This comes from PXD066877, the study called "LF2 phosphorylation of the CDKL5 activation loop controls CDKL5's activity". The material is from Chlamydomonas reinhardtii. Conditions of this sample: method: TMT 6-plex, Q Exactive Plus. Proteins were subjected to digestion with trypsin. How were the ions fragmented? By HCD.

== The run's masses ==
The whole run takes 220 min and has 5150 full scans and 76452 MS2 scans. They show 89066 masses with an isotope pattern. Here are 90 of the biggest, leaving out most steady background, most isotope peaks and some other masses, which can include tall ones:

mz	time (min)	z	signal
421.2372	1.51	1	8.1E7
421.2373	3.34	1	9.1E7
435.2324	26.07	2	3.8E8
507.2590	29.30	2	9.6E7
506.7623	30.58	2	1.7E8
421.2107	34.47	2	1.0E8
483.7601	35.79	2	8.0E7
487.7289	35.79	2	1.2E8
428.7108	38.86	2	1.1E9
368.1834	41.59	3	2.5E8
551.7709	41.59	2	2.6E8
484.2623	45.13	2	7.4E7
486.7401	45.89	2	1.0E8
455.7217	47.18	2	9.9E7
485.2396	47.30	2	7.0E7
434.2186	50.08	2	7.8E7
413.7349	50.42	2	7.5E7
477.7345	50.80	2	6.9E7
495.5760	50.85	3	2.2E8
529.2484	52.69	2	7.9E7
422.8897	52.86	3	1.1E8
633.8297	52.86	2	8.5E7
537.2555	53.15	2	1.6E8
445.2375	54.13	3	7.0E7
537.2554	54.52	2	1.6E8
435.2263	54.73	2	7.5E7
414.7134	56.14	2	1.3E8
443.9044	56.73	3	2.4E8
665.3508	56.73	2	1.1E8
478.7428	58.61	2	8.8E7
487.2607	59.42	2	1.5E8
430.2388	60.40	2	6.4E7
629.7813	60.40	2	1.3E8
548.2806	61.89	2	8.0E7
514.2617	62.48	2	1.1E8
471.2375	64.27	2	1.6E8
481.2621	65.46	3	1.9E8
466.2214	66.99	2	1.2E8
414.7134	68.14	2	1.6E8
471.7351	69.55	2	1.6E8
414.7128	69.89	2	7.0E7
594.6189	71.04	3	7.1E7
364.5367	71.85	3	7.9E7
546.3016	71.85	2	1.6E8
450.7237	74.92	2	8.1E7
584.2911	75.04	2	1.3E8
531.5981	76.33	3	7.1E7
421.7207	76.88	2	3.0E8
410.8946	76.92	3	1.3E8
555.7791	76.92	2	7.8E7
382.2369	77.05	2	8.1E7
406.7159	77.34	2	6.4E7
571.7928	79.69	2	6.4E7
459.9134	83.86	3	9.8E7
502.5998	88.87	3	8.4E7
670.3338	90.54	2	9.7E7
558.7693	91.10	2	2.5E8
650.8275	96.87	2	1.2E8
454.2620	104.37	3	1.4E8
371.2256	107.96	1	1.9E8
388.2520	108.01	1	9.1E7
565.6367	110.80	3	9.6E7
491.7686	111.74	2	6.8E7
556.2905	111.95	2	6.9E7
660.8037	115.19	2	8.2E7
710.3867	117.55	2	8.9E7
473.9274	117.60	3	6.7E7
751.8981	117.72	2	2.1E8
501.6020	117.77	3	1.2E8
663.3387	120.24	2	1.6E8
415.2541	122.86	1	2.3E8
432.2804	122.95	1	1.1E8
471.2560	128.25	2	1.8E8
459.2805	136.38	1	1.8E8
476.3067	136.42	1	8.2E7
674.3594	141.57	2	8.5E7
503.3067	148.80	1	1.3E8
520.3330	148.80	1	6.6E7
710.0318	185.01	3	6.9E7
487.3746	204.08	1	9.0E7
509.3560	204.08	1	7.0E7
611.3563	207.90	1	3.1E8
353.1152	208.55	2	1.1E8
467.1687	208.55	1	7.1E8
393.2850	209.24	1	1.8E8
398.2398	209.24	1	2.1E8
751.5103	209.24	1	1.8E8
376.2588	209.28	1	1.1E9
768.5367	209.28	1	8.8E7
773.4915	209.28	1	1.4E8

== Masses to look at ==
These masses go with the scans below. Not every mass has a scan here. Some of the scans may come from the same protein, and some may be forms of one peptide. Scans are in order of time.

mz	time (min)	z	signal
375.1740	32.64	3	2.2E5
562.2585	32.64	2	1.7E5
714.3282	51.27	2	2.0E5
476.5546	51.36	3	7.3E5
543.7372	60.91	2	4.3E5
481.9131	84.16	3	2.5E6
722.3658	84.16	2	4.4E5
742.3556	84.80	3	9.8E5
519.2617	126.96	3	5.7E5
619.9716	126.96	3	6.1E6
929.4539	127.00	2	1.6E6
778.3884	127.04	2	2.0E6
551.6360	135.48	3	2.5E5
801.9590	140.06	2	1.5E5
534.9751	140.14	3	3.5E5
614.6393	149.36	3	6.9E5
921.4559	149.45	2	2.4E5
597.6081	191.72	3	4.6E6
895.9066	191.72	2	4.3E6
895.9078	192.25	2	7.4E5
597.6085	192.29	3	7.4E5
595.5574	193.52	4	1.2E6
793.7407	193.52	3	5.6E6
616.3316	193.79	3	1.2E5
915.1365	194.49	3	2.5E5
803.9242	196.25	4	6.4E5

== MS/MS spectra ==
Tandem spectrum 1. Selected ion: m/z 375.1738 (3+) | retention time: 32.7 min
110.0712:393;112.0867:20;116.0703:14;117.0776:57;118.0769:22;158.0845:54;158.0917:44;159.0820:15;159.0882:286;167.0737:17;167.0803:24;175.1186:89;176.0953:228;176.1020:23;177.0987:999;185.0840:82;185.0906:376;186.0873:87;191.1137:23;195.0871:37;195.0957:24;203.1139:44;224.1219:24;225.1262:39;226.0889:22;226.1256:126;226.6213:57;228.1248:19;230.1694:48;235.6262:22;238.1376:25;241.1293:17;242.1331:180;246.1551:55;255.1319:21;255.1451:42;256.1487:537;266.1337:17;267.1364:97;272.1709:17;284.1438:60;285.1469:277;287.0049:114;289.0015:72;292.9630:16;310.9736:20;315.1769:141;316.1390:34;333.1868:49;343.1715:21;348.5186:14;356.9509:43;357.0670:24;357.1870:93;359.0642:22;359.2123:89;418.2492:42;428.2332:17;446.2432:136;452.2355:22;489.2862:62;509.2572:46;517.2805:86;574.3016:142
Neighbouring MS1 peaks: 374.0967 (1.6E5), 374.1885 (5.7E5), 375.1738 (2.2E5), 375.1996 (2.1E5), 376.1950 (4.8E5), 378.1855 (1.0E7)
Best match: [TMT6plex]-ESAGHS[Phospho]AR
Assignment confidence: near certain
Peak assignments:
  175.1186 y1 +R
  246.1551 y2 +A
  359.2123 b1 +[TMT6plex]-E
  446.2432 b2 +S
  517.2805 b3 +A
  574.3016 b4 +G
  158.0917 y1-NH3
  315.1769 y3-H3PO4
  452.2355 y4-H3PO4
  226.6213 y4-H3PO4(2+)
  509.2572 y5-H3PO4
  255.1319 y5-H3PO4(2+)
  428.2332 b2-H2O
  418.2492 a2
  489.2862 a3
  110.0712 immonium H
  112.0867 immonium R-NH3
  230.1694 intact tag

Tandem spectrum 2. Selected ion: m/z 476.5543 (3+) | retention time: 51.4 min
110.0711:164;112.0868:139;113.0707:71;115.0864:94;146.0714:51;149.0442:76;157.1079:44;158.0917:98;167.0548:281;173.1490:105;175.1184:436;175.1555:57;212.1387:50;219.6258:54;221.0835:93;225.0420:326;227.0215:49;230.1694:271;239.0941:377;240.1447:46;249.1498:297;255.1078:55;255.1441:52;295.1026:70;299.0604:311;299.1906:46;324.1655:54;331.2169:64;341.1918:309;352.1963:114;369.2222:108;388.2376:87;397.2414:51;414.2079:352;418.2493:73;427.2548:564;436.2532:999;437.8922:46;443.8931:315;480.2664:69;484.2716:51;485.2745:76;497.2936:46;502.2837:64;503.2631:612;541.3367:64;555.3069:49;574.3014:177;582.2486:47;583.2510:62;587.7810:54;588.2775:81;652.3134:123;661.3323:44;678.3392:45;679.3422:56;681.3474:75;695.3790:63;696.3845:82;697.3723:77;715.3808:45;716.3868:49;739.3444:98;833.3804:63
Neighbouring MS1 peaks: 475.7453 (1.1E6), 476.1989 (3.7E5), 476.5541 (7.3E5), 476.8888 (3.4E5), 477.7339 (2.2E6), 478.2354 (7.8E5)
Best match: [TMT6plex]-TGDASGDRPS[Phospho]R
Assignment confidence: near certain
Peak assignments:
  175.1184 y1 +R
  331.2169 b1 +[TMT6plex]-T
  388.2376 b2 +G
  503.2631 b3 +D
  574.3014 b4 +A
  661.3323 b5 +S
  833.3804 b7 +GD
  157.1079 y1-H2O
  158.0917 y1-NH3
  341.1918 y3-H3PO4
  497.2936 y4-H3PO4
  249.1498 y4-H3PO4(2+)
  414.2079 y8-H3PO4(2+)
  443.8931 p-H3PO4(3+)
  112.0868 immonium R-NH3
  230.1694 intact tag

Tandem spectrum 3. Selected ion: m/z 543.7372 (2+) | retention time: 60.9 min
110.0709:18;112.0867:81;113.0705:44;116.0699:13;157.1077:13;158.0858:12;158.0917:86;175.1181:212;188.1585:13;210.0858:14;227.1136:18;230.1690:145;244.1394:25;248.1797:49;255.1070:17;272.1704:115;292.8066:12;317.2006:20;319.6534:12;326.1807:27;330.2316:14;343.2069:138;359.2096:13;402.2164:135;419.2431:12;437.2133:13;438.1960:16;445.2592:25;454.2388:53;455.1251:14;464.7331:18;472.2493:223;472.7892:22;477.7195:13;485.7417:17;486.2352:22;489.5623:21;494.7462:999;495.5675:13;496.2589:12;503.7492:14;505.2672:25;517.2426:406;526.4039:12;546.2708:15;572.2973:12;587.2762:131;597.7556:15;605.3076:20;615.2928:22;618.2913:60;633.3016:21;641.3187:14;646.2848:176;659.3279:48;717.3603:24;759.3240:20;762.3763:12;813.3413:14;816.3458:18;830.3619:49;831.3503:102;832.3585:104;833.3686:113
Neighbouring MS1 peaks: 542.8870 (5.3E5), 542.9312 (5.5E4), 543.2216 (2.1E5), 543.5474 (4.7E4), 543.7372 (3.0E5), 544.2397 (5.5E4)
Best match: [TMT6plex]-GDDEVS[Phospho]R
Assignment confidence: likely
Peak assignments:
  175.1181 y1 +R
  402.2164 b2 +[TMT6plex]-GD
  517.2426 b3 +D
  646.2848 b4 +E
  157.1077 y1-H2O
  158.0917 y1-NH3
  244.1394 y2-H3PO4
  343.2069 y3-H3PO4
  472.2493 y4-H3PO4
  587.2762 y5-H3PO4
  618.2913 a4
  494.7462 p-H3PO4(2+)
  112.0867 immonium R-NH3
  230.1690 intact tag

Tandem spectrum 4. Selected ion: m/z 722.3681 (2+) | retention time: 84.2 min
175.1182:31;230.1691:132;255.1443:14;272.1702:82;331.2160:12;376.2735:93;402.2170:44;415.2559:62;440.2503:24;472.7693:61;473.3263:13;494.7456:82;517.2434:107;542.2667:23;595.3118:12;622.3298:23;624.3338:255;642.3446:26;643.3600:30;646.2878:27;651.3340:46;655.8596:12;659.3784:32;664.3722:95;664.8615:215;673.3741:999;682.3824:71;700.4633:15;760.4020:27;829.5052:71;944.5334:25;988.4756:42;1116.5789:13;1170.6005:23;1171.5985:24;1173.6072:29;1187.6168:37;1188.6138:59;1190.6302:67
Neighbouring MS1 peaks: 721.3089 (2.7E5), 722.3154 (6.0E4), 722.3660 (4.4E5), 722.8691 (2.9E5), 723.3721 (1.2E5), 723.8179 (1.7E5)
Best match: [TMT6plex]-GDDEVS[Phospho]RK[TMT6plex]
Assignment confidence: near certain
Peak assignments:
  376.2735 y1 +K[TMT6plex]
  402.2170 b2 +[TMT6plex]-GD
  517.2434 b3 +D
  646.2878 b4 +E
  700.4633 y4-H3PO4
  829.5052 y5-H3PO4
  415.2559 y5-H3PO4(2+)
  944.5334 y6-H3PO4
  472.7693 y6-H3PO4(2+)
  673.3741 p-H3PO4(2+)
  230.1691 intact tag

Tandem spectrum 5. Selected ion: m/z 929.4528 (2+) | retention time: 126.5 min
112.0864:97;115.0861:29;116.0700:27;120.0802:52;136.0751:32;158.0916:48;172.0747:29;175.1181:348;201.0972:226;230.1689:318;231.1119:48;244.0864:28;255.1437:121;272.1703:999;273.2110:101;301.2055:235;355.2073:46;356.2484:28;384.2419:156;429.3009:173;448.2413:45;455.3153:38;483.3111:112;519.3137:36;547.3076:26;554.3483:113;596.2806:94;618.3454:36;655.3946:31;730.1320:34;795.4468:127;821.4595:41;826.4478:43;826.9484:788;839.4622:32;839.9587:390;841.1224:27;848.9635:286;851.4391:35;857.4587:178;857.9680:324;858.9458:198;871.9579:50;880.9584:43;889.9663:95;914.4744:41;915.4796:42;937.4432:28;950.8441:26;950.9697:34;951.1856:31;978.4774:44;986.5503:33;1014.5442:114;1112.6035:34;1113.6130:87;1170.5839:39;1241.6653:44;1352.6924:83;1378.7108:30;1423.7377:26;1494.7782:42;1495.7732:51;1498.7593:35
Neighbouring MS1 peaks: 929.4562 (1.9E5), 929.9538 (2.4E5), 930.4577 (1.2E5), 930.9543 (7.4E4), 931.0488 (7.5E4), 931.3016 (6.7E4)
Best match: [TMT6plex]-AM[Oxidation]VATSDGVVQTT[Phospho]PR
Assignment confidence: near certain
Peak assignments:
  175.1181 y1 +R
  272.1703 y2 +P
  937.4432 y8
  301.2055 b1 +[TMT6plex]-A
  448.2413 b2 +M[Oxidation]
  547.3076 b3 +V
  618.3454 b4 +A
  978.4774 b8
  158.0916 y1-NH3
  255.1437 y2-NH3
  355.2073 y3-H3PO4
  839.4622 y8-H3PO4
  384.2419 b2-CH4SO
  483.3111 b3-CH4SO
  554.3483 b4-CH4SO
  655.3946 b5-CH4SO
  914.4744 b8-CH4SO
  1112.6035 b10-CH4SO
  273.2110 a1
  519.3137 a3
  112.0864 immonium R-NH3
  230.1689 intact tag
  915.4796 b8-CH4SO 13C

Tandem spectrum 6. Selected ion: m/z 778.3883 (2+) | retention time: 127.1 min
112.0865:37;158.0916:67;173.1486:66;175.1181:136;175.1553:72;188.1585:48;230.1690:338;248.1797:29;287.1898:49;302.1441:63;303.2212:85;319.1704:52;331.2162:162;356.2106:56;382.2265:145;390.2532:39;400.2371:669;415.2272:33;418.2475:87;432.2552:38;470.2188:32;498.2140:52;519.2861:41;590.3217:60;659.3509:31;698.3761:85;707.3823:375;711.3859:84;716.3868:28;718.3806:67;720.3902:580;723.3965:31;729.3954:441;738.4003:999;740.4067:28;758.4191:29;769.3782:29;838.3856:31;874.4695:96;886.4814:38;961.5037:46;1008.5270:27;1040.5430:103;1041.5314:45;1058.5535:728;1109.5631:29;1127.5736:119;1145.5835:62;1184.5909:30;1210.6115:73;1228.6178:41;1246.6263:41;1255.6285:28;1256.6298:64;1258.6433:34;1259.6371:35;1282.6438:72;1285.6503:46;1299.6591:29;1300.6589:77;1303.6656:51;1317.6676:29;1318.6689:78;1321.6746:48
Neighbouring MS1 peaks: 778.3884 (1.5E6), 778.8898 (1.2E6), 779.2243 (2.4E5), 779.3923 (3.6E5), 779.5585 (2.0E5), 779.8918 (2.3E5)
Best match: [TMT6plex]-T[Phospho]SPSGVQASIGSR
Assignment confidence: very likely
Peak assignments:
  175.1181 y1 +R
  319.1704 y3 +GS
  432.2552 y4 +I
  519.2861 y5 +S
  590.3217 y6 +A
  718.3806 y7 +Q
  874.4695 y9 +GV
  961.5037 y10 +S
  1058.5535 y11 +P
  1145.5835 y12 +S
  498.2140 b2 +[TMT6plex]-T[Phospho]S
  838.3856 b6
  158.0916 y1-NH3
  302.1441 y3-NH3
  415.2272 y4-NH3
  1040.5430 y11-H2O
  1041.5314 y11-NH3
  1127.5736 y12-H2O
  400.2371 b2-H3PO4
  740.4067 b6-H3PO4
  470.2188 a2
  729.3954 p-H3PO4(2+)
  769.3782 p-H2O(2+)
  112.0865 immonium R-NH3
  230.1690 intact tag

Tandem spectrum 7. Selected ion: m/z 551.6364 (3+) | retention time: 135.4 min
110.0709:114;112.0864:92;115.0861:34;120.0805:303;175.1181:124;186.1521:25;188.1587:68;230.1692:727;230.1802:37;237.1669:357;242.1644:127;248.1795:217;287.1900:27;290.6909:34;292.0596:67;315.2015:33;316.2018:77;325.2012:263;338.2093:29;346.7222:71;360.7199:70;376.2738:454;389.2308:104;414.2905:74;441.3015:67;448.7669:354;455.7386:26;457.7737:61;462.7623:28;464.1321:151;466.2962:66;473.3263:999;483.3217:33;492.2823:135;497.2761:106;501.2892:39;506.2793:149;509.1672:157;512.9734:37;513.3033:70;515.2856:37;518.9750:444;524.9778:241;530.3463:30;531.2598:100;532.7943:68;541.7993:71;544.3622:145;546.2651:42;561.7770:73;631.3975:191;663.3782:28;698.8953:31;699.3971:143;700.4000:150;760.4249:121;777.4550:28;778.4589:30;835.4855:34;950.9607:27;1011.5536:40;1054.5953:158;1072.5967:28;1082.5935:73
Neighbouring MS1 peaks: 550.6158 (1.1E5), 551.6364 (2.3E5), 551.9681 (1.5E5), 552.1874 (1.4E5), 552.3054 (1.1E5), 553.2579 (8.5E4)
Best match: unassigned

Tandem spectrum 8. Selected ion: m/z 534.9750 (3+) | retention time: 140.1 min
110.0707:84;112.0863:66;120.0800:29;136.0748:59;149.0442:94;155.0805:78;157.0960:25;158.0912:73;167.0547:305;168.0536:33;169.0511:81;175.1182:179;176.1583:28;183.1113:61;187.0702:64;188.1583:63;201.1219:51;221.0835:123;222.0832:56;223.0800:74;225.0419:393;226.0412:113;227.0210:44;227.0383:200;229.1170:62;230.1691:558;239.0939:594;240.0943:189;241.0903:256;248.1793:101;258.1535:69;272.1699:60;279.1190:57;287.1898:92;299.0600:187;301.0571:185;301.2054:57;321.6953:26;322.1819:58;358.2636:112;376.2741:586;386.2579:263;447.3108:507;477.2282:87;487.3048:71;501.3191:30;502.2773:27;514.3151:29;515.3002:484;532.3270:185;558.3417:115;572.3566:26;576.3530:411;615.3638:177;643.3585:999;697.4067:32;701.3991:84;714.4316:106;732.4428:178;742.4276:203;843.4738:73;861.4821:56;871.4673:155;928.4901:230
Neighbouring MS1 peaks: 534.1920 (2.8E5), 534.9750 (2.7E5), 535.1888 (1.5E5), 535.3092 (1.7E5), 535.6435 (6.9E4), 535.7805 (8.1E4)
Best match: [TMT6plex]-GVEQVEGVEAK[TMT6plex]
Assignment confidence: near certain
Peak assignments:
  376.2741 y1 +K[TMT6plex]
  447.3108 y2 +A
  576.3530 y3 +E
  732.4428 y5 +GV
  861.4821 y6 +E
  287.1898 b1 +[TMT6plex]-G
  386.2579 b2 +V
  515.3002 b3 +E
  643.3585 b4 +Q
  742.4276 b5 +V
  871.4673 b6 +E
  928.4901 b7 +G
  558.3417 y3-H2O
  714.4316 y5-H2O
  843.4738 y6-H2O
  358.2636 a2
  487.3048 a3
  615.3638 a4
  157.0960 internal-GV
  187.0702 internal-EG
  201.1219 internal-VE-CO
  229.1170 internal-VE
  230.1691 intact tag

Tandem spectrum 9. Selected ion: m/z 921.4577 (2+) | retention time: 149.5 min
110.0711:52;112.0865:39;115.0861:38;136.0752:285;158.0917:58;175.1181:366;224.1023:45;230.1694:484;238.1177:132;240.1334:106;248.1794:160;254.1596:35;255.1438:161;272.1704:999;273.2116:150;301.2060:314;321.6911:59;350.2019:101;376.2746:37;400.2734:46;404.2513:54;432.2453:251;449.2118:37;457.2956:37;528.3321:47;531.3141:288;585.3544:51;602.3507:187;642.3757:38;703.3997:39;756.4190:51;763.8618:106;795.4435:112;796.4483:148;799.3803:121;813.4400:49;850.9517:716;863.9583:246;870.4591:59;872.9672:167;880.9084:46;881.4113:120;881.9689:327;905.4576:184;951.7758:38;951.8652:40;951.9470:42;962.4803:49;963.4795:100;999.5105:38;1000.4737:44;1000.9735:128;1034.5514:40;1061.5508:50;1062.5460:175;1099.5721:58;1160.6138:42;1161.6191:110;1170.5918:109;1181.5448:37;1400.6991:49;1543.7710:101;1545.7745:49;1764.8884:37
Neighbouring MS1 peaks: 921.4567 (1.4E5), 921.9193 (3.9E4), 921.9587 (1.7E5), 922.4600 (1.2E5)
Against scan 5, this peptide measures about 15.99 Da lighter. Recurring here: that scan's b1, y1 and y2. Moved by the same mass: scan 5's b2 to 432.2453, b3 to 531.3141, b4 to 602.3507, b8 to 962.4803.
Best match: [TMT6plex]-AMVATSDGVVQTT[Phospho]PR
Assignment confidence: very likely
Not ruled out: [TMT6plex]-AMVATSDGVVQT[Phospho]TPR (long shot)
Peak assignments (best match):
  175.1181 y1 +R
  272.1704 y2 +P
  301.2060 b1 +[TMT6plex]-A
  432.2453 b2 +M
  531.3141 b3 +V
  602.3507 b4 +A
  703.3997 b5 +T
  905.4576 b7 +SD
  962.4803 b8 +G
  1061.5508 b9 +V
  1160.6138 b10 +V
  158.0917 y1-NH3
  254.1596 y2-H2O
  255.1438 y2-NH3
  273.2116 a1
  404.2513 a2
  112.0865 immonium R-NH3
  230.1694 intact tag

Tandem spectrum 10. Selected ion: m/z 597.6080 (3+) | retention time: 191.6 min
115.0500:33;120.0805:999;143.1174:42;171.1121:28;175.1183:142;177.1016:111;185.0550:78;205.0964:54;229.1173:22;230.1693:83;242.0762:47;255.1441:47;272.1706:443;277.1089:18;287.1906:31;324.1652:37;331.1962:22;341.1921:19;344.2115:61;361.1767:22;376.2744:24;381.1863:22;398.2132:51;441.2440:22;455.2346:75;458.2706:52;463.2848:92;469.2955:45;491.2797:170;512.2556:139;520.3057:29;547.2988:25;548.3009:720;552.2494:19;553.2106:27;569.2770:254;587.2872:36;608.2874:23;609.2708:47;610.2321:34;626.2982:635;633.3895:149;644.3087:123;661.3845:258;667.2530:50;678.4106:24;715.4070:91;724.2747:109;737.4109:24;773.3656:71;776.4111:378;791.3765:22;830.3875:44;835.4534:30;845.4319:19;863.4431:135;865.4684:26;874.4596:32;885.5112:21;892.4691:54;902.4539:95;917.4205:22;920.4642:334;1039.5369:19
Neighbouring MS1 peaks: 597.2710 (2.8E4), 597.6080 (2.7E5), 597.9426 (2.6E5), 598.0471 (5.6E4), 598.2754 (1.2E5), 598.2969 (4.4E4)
Best match: [TMT6plex]-GGFGLDSGFGGGGGS[Phospho]PR
Assignment confidence: near certain
Peak assignments:
  175.1183 y1 +R
  272.1706 y2 +P
  553.2106 y5 +GGS[Phospho]
  277.1089 y5(2+)
  610.2321 y6 +G
  667.2530 y7 +G
  724.2747 y8 +G
  287.1906 b1 +[TMT6plex]-G
  344.2115 b2 +G
  491.2797 b3 +F
  548.3009 b4 +G
  661.3845 b5 +L
  776.4111 b6 +D
  863.4431 b7 +S
  920.4642 b8 +G
  255.1441 y2-NH3
  341.1921 y3-H3PO4
  398.2132 y4-H3PO4
  455.2346 y5-H3PO4
  512.2556 y6-H3PO4
  569.2770 y7-H3PO4
  626.2982 y8-H3PO4
  773.3656 y9-H3PO4
  830.3875 y10-H3PO4
  917.4205 y11-H3PO4
  845.4319 b7-H2O
  902.4539 b8-H2O
  463.2848 a3
  520.3057 a4
  633.3895 a5
  835.4534 a7
  892.4691 a8
  115.0500 internal-GG
  143.1174 internal-GL-CO
  171.1121 internal-GL
  177.1016 internal-GF-CO
  205.0964 internal-GF
  229.1173 internal-LD
  120.0805 immonium F
  230.1693 intact tag

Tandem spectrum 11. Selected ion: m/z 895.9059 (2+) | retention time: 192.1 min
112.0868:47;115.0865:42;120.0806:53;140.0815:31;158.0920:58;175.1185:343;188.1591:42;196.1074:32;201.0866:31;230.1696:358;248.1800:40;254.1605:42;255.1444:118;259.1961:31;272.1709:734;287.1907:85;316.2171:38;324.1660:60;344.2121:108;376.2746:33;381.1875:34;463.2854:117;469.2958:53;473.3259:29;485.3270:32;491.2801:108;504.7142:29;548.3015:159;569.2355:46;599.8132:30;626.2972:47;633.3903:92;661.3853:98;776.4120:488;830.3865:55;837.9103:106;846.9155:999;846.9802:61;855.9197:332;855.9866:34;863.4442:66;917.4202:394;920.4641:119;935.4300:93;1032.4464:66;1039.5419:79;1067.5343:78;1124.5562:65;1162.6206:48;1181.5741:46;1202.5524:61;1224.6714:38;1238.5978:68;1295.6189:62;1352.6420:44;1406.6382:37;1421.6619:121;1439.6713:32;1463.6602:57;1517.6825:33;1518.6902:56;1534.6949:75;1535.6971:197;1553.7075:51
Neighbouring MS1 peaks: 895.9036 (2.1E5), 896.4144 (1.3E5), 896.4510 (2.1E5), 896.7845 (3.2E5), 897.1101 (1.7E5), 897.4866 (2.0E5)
Same neutral mass as scan 10, in a different charge state. Shared peaks include scan 10's b3, b4, b5, b6, b7, b8, y1 and y2.
Best match: [TMT6plex]-GGFGLDSGFGGGGGS[Phospho]PR
Assignment confidence: near certain
Peak assignments:
  175.1185 y1 +R
  272.1709 y2 +P
  287.1907 b1 +[TMT6plex]-G
  344.2121 b2 +G
  491.2801 b3 +F
  548.3015 b4 +G
  661.3853 b5 +L
  776.4120 b6 +D
  863.4442 b7 +S
  920.4641 b8 +G
  1067.5343 b9 +F
  1124.5562 b10 +G
  1181.5741 b11 +G
  1238.5978 b12 +G
  1295.6189 b13 +G
  1352.6420 b14 +G
  158.0920 y1-NH3
  254.1605 y2-H2O
  255.1444 y2-NH3
  626.2972 y8-H3PO4
  830.3865 y10-H3PO4
  917.4202 y11-H3PO4
  1032.4464 y12-H3PO4
  1202.5524 y14-H3PO4
  1406.6382 y16-H3PO4
  1421.6619 b15-H3PO4
  259.1961 a1
  316.2171 a2
  463.2854 a3
  633.3903 a5
  1039.5419 a9
  846.9155 p-H3PO4(2+)
  112.0868 immonium R-NH3
  120.0806 immonium F
  230.1696 intact tag

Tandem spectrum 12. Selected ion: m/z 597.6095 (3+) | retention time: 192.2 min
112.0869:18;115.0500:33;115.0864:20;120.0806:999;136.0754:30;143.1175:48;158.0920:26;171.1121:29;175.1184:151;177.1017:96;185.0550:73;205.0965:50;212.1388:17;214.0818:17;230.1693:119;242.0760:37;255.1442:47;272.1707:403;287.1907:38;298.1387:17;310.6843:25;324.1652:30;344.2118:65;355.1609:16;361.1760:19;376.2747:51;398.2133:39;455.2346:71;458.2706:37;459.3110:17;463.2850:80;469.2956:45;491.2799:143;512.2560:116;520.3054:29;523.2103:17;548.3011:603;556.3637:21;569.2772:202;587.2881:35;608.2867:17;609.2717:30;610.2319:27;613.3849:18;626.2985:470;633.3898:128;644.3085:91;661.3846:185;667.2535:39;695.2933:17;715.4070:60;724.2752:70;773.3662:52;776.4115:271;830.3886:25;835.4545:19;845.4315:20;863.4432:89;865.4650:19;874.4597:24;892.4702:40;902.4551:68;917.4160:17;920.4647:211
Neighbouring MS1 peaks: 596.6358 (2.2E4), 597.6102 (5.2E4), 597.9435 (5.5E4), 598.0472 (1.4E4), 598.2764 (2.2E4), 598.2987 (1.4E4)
Same precursor as scan 10. Shared peaks include scan 10's b6, b7, b8, y1, y2, y6, y7 and y8.
Best match: [TMT6plex]-GGFGLDSGFGGGGGS[Phospho]PR
Assignment confidence: near certain
Peak assignments:
  175.1184 y1 +R
  272.1707 y2 +P
  610.2319 y6
  667.2535 y7 +G
  724.2752 y8 +G
  287.1907 b1 +[TMT6plex]-G
  344.2118 b2 +G
  491.2799 b3 +F
  548.3011 b4 +G
  661.3846 b5 +L
  776.4115 b6 +D
  863.4432 b7 +S
  920.4647 b8 +G
  158.0920 y1-NH3
  255.1442 y2-NH3
  398.2133 y4-H3PO4
  455.2346 y5-H3PO4
  512.2560 y6-H3PO4
  569.2772 y7-H3PO4
  626.2985 y8-H3PO4
  773.3662 y9-H3PO4
  830.3886 y10-H3PO4
  917.4160 y11-H3PO4
  845.4315 b7-H2O
  902.4551 b8-H2O
  463.2850 a3
  520.3054 a4
  633.3898 a5
  892.4702 a8
  115.0500 internal-GG
  143.1175 internal-GL-CO
  171.1121 internal-GL
  177.1017 internal-GF-CO
  205.0965 internal-GF
  112.0869 immonium R-NH3
  120.0806 immonium F
  230.1693 intact tag

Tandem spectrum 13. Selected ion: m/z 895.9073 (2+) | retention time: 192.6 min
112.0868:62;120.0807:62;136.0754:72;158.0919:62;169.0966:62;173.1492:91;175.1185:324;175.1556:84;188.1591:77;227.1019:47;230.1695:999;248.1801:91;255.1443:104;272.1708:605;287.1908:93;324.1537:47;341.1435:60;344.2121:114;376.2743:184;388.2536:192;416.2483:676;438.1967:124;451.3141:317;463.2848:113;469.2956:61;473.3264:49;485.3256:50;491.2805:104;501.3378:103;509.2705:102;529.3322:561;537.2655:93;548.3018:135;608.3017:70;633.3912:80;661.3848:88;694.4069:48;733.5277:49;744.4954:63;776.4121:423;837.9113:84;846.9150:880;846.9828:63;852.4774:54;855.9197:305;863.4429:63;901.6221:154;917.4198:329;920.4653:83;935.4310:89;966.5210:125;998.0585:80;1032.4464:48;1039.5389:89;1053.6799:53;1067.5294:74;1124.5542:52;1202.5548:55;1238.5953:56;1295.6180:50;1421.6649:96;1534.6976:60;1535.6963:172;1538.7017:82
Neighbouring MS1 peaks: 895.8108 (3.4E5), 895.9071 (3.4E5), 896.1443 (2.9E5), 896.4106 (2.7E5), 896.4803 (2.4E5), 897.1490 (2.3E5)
The same neutral mass as scan 10, in a different charge state. The peaks in common include scan 10's b3, b4, b5, b6, b7, b8, y1 and y2.
Best match: [TMT6plex]-GGFGLDSGFGGGGGS[Phospho]PR
Assignment confidence: near certain
Peak assignments:
  175.1185 y1 +R
  272.1708 y2 +P
  287.1908 b1 +[TMT6plex]-G
  344.2121 b2 +G
  491.2805 b3 +F
  548.3018 b4 +G
  661.3848 b5 +L
  776.4121 b6 +D
  863.4429 b7 +S
  920.4653 b8 +G
  1067.5294 b9 +F
  1124.5542 b10 +G
  1238.5953 b12 +GG
  1295.6180 b13 +G
  158.0919 y1-NH3
  255.1443 y2-NH3
  917.4198 y11-H3PO4
  1032.4464 y12-H3PO4
  1202.5548 y14-H3PO4
  1421.6649 b15-H3PO4
  463.2848 a3
  633.3912 a5
  1039.5389 a9
  846.9150 p-H3PO4(2+)
  112.0868 immonium R-NH3
  120.0807 immonium F
  230.1695 intact tag

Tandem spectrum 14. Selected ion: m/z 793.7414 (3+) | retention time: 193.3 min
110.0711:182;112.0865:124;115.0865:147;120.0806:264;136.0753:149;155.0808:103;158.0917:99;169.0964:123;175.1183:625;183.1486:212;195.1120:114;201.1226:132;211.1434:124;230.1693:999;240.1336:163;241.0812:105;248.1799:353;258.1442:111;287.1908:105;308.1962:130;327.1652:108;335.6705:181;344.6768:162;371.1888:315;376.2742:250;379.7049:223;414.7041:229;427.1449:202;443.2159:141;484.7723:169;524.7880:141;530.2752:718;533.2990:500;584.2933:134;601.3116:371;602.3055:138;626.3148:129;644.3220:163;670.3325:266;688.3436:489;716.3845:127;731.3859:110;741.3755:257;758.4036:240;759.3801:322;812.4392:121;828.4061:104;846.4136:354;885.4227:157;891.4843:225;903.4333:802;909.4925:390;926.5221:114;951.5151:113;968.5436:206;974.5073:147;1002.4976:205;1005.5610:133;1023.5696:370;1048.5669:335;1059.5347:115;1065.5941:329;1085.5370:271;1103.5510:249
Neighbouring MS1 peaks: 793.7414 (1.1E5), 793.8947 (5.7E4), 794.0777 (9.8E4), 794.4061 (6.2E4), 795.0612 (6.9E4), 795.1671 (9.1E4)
Best match: [TMT6plex]-GGADASASGVTLPPIPS[Phospho]FNRR
Assignment confidence: near certain
Peak assignments:
  175.1183 y1 +R
  287.1908 b1 +[TMT6plex]-G
  530.2752 b4 +GAD
  601.3116 b5 +A
  688.3436 b6 +S
  759.3801 b7 +A
  846.4136 b8 +S
  903.4333 b9 +G
  1002.4976 b10 +V
  1103.5510 b11 +T
  158.0917 y1-NH3
  758.4036 y6-H3PO4
  379.7049 y6-H3PO4(2+)
  968.5436 y8-H3PO4
  484.7723 y8-H3PO4(2+)
  1065.5941 y9-H3PO4
  533.2990 y9-H3PO4(2+)
  670.3325 b6-H2O
  741.3755 b7-H2O
  828.4061 b8-H2O
  885.4227 b9-H2O
  1085.5370 b11-H2O
  731.3859 a7
  974.5073 a10
  183.1486 internal-LP-CO
  195.1120 internal-PP
  201.1226 internal-VT
  211.1434 internal-LP
  240.1336 internal-GVT-H2O
  258.1442 internal-GVT
  308.1962 internal-LPP
  112.0865 immonium R-NH3
  120.0806 immonium F
  230.1693 intact tag

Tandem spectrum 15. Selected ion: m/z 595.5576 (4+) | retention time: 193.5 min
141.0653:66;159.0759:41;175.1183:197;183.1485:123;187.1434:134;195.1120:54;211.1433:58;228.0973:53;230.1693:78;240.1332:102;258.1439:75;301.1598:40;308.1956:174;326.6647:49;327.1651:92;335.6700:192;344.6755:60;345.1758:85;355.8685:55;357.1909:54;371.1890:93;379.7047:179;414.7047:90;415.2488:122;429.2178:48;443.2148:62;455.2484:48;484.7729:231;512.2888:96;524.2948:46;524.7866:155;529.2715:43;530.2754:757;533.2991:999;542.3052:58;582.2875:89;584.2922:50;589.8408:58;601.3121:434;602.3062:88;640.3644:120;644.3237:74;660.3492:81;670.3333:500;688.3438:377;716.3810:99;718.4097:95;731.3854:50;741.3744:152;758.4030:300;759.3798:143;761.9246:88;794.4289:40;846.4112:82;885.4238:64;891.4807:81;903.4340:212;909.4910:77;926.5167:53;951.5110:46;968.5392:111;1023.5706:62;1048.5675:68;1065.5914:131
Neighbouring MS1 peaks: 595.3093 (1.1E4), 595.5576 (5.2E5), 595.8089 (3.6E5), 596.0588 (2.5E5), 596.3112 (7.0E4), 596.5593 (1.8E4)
The same neutral mass as scan 14, in a different charge state and at about the same time. The peaks in common include scan 14's b4, b5, b6, b7, b8, b9 and y1.
Best match: [TMT6plex]-GGADASASGVTLPPIPS[Phospho]FNRR
Assignment confidence: near certain
Peak assignments:
  175.1183 y1 +R
  582.2875 y9(2+)
  415.2488 b3 +[TMT6plex]-GGA
  530.2754 b4 +D
  601.3121 b5 +A
  688.3438 b6 +S
  759.3798 b7 +A
  846.4112 b8 +S
  903.4340 b9 +G
  758.4030 y6-H3PO4
  379.7047 y6-H3PO4(2+)
  968.5392 y8-H3PO4
  484.7729 y8-H3PO4(2+)
  1065.5914 y9-H3PO4
  533.2991 y9-H3PO4(2+)
  589.8408 y10-H3PO4(2+)
  640.3644 y11-H3PO4(2+)
  718.4097 y13-H3PO4(2+)
  761.9246 y14-H3PO4(2+)
  670.3333 b6-H2O
  741.3744 b7-H2O
  885.4238 b9-H2O
  660.3492 a6
  731.3854 a7
  141.0653 internal-AS-H2O
  159.0759 internal-AS
  183.1485 internal-LP-CO
  195.1120 internal-PP
  211.1433 internal-LP
  240.1332 internal-GVT-H2O
  258.1439 internal-GVT
  308.1956 internal-LPP
  345.1758 internal-SGVT
  230.1693 intact tag

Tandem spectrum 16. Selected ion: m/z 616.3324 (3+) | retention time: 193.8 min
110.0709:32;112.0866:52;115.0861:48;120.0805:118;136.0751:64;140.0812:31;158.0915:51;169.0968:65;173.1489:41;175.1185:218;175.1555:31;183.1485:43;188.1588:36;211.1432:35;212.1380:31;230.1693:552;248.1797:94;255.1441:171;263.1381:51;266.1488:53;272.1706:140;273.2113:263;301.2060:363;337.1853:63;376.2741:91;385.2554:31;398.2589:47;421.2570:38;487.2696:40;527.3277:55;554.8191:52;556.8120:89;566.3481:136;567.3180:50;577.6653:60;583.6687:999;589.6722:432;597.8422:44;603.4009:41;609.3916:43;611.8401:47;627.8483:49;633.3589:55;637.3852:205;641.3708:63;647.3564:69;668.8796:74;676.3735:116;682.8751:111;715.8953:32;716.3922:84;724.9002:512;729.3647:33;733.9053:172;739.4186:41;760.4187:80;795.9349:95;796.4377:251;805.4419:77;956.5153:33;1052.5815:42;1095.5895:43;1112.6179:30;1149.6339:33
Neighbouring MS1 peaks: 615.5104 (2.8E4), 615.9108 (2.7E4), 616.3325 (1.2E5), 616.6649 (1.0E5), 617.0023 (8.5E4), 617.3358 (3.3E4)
Best match: no reliable match

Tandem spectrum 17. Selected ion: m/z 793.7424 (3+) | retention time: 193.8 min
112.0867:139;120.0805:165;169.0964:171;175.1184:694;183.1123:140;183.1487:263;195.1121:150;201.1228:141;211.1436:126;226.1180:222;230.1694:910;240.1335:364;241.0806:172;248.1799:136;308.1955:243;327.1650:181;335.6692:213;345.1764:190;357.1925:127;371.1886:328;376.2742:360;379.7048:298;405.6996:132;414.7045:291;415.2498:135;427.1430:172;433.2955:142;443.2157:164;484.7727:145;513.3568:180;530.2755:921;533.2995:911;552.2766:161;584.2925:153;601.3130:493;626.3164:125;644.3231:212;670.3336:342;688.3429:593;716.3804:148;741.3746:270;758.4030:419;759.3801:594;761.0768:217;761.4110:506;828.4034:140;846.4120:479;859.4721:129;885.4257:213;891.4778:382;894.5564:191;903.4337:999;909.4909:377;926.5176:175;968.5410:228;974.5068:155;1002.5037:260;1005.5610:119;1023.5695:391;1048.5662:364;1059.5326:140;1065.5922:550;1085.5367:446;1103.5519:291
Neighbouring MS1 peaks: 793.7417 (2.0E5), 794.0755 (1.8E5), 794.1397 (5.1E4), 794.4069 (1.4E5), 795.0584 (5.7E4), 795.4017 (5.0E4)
The same precursor as scan 14. Shared peaks include that scan's b5, b6, b7, b8, b9, b10, b11 and y1.
Best match: [TMT6plex]-GGADASASGVTLPPIPS[Phospho]FNRR
Assignment confidence: near certain
Peak assignments:
  175.1184 y1 +R
  415.2498 b3 +[TMT6plex]-GGA
  530.2755 b4 +D
  601.3130 b5 +A
  688.3429 b6 +S
  759.3801 b7 +A
  846.4120 b8 +S
  903.4337 b9 +G
  1002.5037 b10 +V
  1103.5519 b11 +T
  758.4030 y6-H3PO4
  379.7048 y6-H3PO4(2+)
  968.5410 y8-H3PO4
  484.7727 y8-H3PO4(2+)
  1065.5922 y9-H3PO4
  533.2995 y9-H3PO4(2+)
  670.3336 b6-H2O
  741.3746 b7-H2O
  828.4034 b8-H2O
  885.4257 b9-H2O
  1085.5367 b11-H2O
  974.5068 a10
  761.0768 p-H3PO4(3+)
  183.1123 internal-VT-H2O
  183.1487 internal-LP-CO
  195.1121 internal-PP
  201.1228 internal-VT
  211.1436 internal-LP
  308.1955 internal-LPP
  345.1764 internal-SGVT
  112.0867 immonium R-NH3
  120.0805 immonium F
  230.1694 intact tag
  761.4110 p-H3PO4(3+) 13C

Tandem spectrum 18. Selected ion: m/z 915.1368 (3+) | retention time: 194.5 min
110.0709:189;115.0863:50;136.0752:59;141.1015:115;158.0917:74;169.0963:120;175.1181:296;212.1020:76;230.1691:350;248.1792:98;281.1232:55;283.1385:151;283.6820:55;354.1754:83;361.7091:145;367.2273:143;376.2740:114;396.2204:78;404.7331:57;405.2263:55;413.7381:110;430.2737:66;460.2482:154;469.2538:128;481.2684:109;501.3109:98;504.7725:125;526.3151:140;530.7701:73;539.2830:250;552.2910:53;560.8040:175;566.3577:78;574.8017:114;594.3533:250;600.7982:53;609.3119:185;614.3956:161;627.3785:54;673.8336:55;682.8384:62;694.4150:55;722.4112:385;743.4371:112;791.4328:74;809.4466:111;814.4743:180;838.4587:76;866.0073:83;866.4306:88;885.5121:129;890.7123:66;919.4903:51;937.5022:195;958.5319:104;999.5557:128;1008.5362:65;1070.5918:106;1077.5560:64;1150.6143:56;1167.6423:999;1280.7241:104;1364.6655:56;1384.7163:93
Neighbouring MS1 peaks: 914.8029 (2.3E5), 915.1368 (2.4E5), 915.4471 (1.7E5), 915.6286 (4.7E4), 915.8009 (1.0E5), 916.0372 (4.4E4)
Best match: [TMT6plex]-HGGLQSQAS[Phospho]ASELPANAAELAALAR picked at isotope +1
Assignment confidence: near certain
Peak assignments:
  175.1181 y1 +R
  430.2737 y4 +ALA
  501.3109 y5 +A
  614.3956 y6 +L
  743.4371 y7 +E
  814.4743 y8 +A
  885.5121 y9 +A
  999.5557 y10 +N
  1070.5918 y11 +A
  1167.6423 y12 +P
  1280.7241 y13 +L
  367.2273 b1 +[TMT6plex]-H
  481.2684 b3 +GG
  594.3533 b4 +L
  722.4112 b5 +Q
  361.7091 b5(2+)
  809.4466 b6 +S
  405.2263 b6(2+)
  937.5022 b7 +Q
  469.2538 b7(2+)
  1008.5362 b8 +A
  504.7725 b8(2+)
  158.0917 y1-NH3
  1150.6143 y12-NH3
  791.4328 b6-H2O
  396.2204 b6-H2O(2+)
  919.4903 b7-H2O
  460.2482 b7-H2O(2+)
  1077.5560 b9-H3PO4
  539.2830 b9-H3PO4(2+)
  574.8017 b10-H3PO4(2+)
  1364.6655 b12-H3PO4
  682.8384 b12-H3PO4(2+)
  566.3577 a4
  694.4150 a5
  141.1015 internal-PA-CO
  169.0963 internal-PA
  283.1385 internal-PAN
  354.1754 internal-PANA
  110.0709 immonium H
  230.1691 intact tag

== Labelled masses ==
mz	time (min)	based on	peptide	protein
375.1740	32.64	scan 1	[TMT6plex]-ESAGHS[Phospho]AR	Uncharacterized protein (A0A2K3DW89)
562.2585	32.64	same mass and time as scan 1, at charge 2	[TMT6plex]-ESAGHS[Phospho]AR	Uncharacterized protein (A0A2K3DW89)
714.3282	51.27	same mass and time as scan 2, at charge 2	[TMT6plex]-TGDASGDRPS[Phospho]R	IFT43
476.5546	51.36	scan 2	[TMT6plex]-TGDASGDRPS[Phospho]R	IFT43
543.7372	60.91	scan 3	[TMT6plex]-GDDEVS[Phospho]R (uncertain)	IFT43, if the peptide is right
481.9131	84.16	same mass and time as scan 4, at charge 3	[TMT6plex]-GDDEVS[Phospho]RK[TMT6plex]	IFT43
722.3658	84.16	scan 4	[TMT6plex]-GDDEVS[Phospho]RK[TMT6plex]	IFT43
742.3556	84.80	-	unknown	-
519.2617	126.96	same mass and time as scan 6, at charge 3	[TMT6plex]-T[Phospho]SPSGVQASIGSR	Uncharacterized protein (A0A2K3E5B6)
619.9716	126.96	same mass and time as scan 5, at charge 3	[TMT6plex]-AM[Oxidation]VATSDGVVQTT[Phospho]PR	Uncharacterized protein (A0A2K3DW89)
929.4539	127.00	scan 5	[TMT6plex]-AM[Oxidation]VATSDGVVQTT[Phospho]PR	Uncharacterized protein (A0A2K3DW89)
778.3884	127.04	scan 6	[TMT6plex]-T[Phospho]SPSGVQASIGSR	Uncharacterized protein (A0A2K3E5B6)
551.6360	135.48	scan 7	unknown	-
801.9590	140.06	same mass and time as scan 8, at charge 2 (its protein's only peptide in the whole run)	[TMT6plex]-GVEQVEGVEAK[TMT6plex]	NAD(P)H dehydrogenase (quinone) (Q19VH5) (rests on one peptide)
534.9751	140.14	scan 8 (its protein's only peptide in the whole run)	[TMT6plex]-GVEQVEGVEAK[TMT6plex]	NAD(P)H dehydrogenase (quinone) (Q19VH5) (rests on one peptide)
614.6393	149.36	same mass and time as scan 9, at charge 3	[TMT6plex]-AMVATSDGVVQTT[Phospho]PR (site uncertain)	Uncharacterized protein (A0A2K3DW89)
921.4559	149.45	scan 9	[TMT6plex]-AMVATSDGVVQTT[Phospho]PR (site uncertain)	Uncharacterized protein (A0A2K3DW89)
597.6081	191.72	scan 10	[TMT6plex]-GGFGLDSGFGGGGGS[Phospho]PR	IFT43
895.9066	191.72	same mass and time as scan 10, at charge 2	[TMT6plex]-GGFGLDSGFGGGGGS[Phospho]PR	IFT43
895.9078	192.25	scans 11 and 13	[TMT6plex]-GGFGLDSGFGGGGGS[Phospho]PR	IFT43
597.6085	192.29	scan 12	[TMT6plex]-GGFGLDSGFGGGGGS[Phospho]PR	IFT43
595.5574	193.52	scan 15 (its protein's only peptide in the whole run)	[TMT6plex]-GGADASASGVTLPPIPS[Phospho]FNRR	Cilia- and flagella-associated protein 157 (A0A2K3DG57) (rests on one peptide)
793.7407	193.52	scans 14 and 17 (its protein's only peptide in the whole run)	[TMT6plex]-GGADASASGVTLPPIPS[Phospho]FNRR	Cilia- and flagella-associated protein 157 (A0A2K3DG57) (rests on one peptide)
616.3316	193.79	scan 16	unknown	-
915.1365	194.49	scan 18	[TMT6plex]-HGGLQSQAS[Phospho]ASELPANAAELAALAR picked at isotope +1	Uncharacterized protein (A0A2K3DW89)
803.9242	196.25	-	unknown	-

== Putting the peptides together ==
- Scans 1, 5, 9 and 18: 3 peptides of Uncharacterized protein (CHLRE_03g159000v5, A0A2K3DW89). These scans cover residues 960-974, 1000-1007 and 1706-1730 of its 1798 residues.
- Scans 2, 4, 10, 11, 12 and 13: 3 peptides of Intraflagellar transport protein 43 (IFT43, A8HYP5). These scans cover residues 36-52, 89-99 and 134-141 of its 272 residues. Scan 3 may belong here too.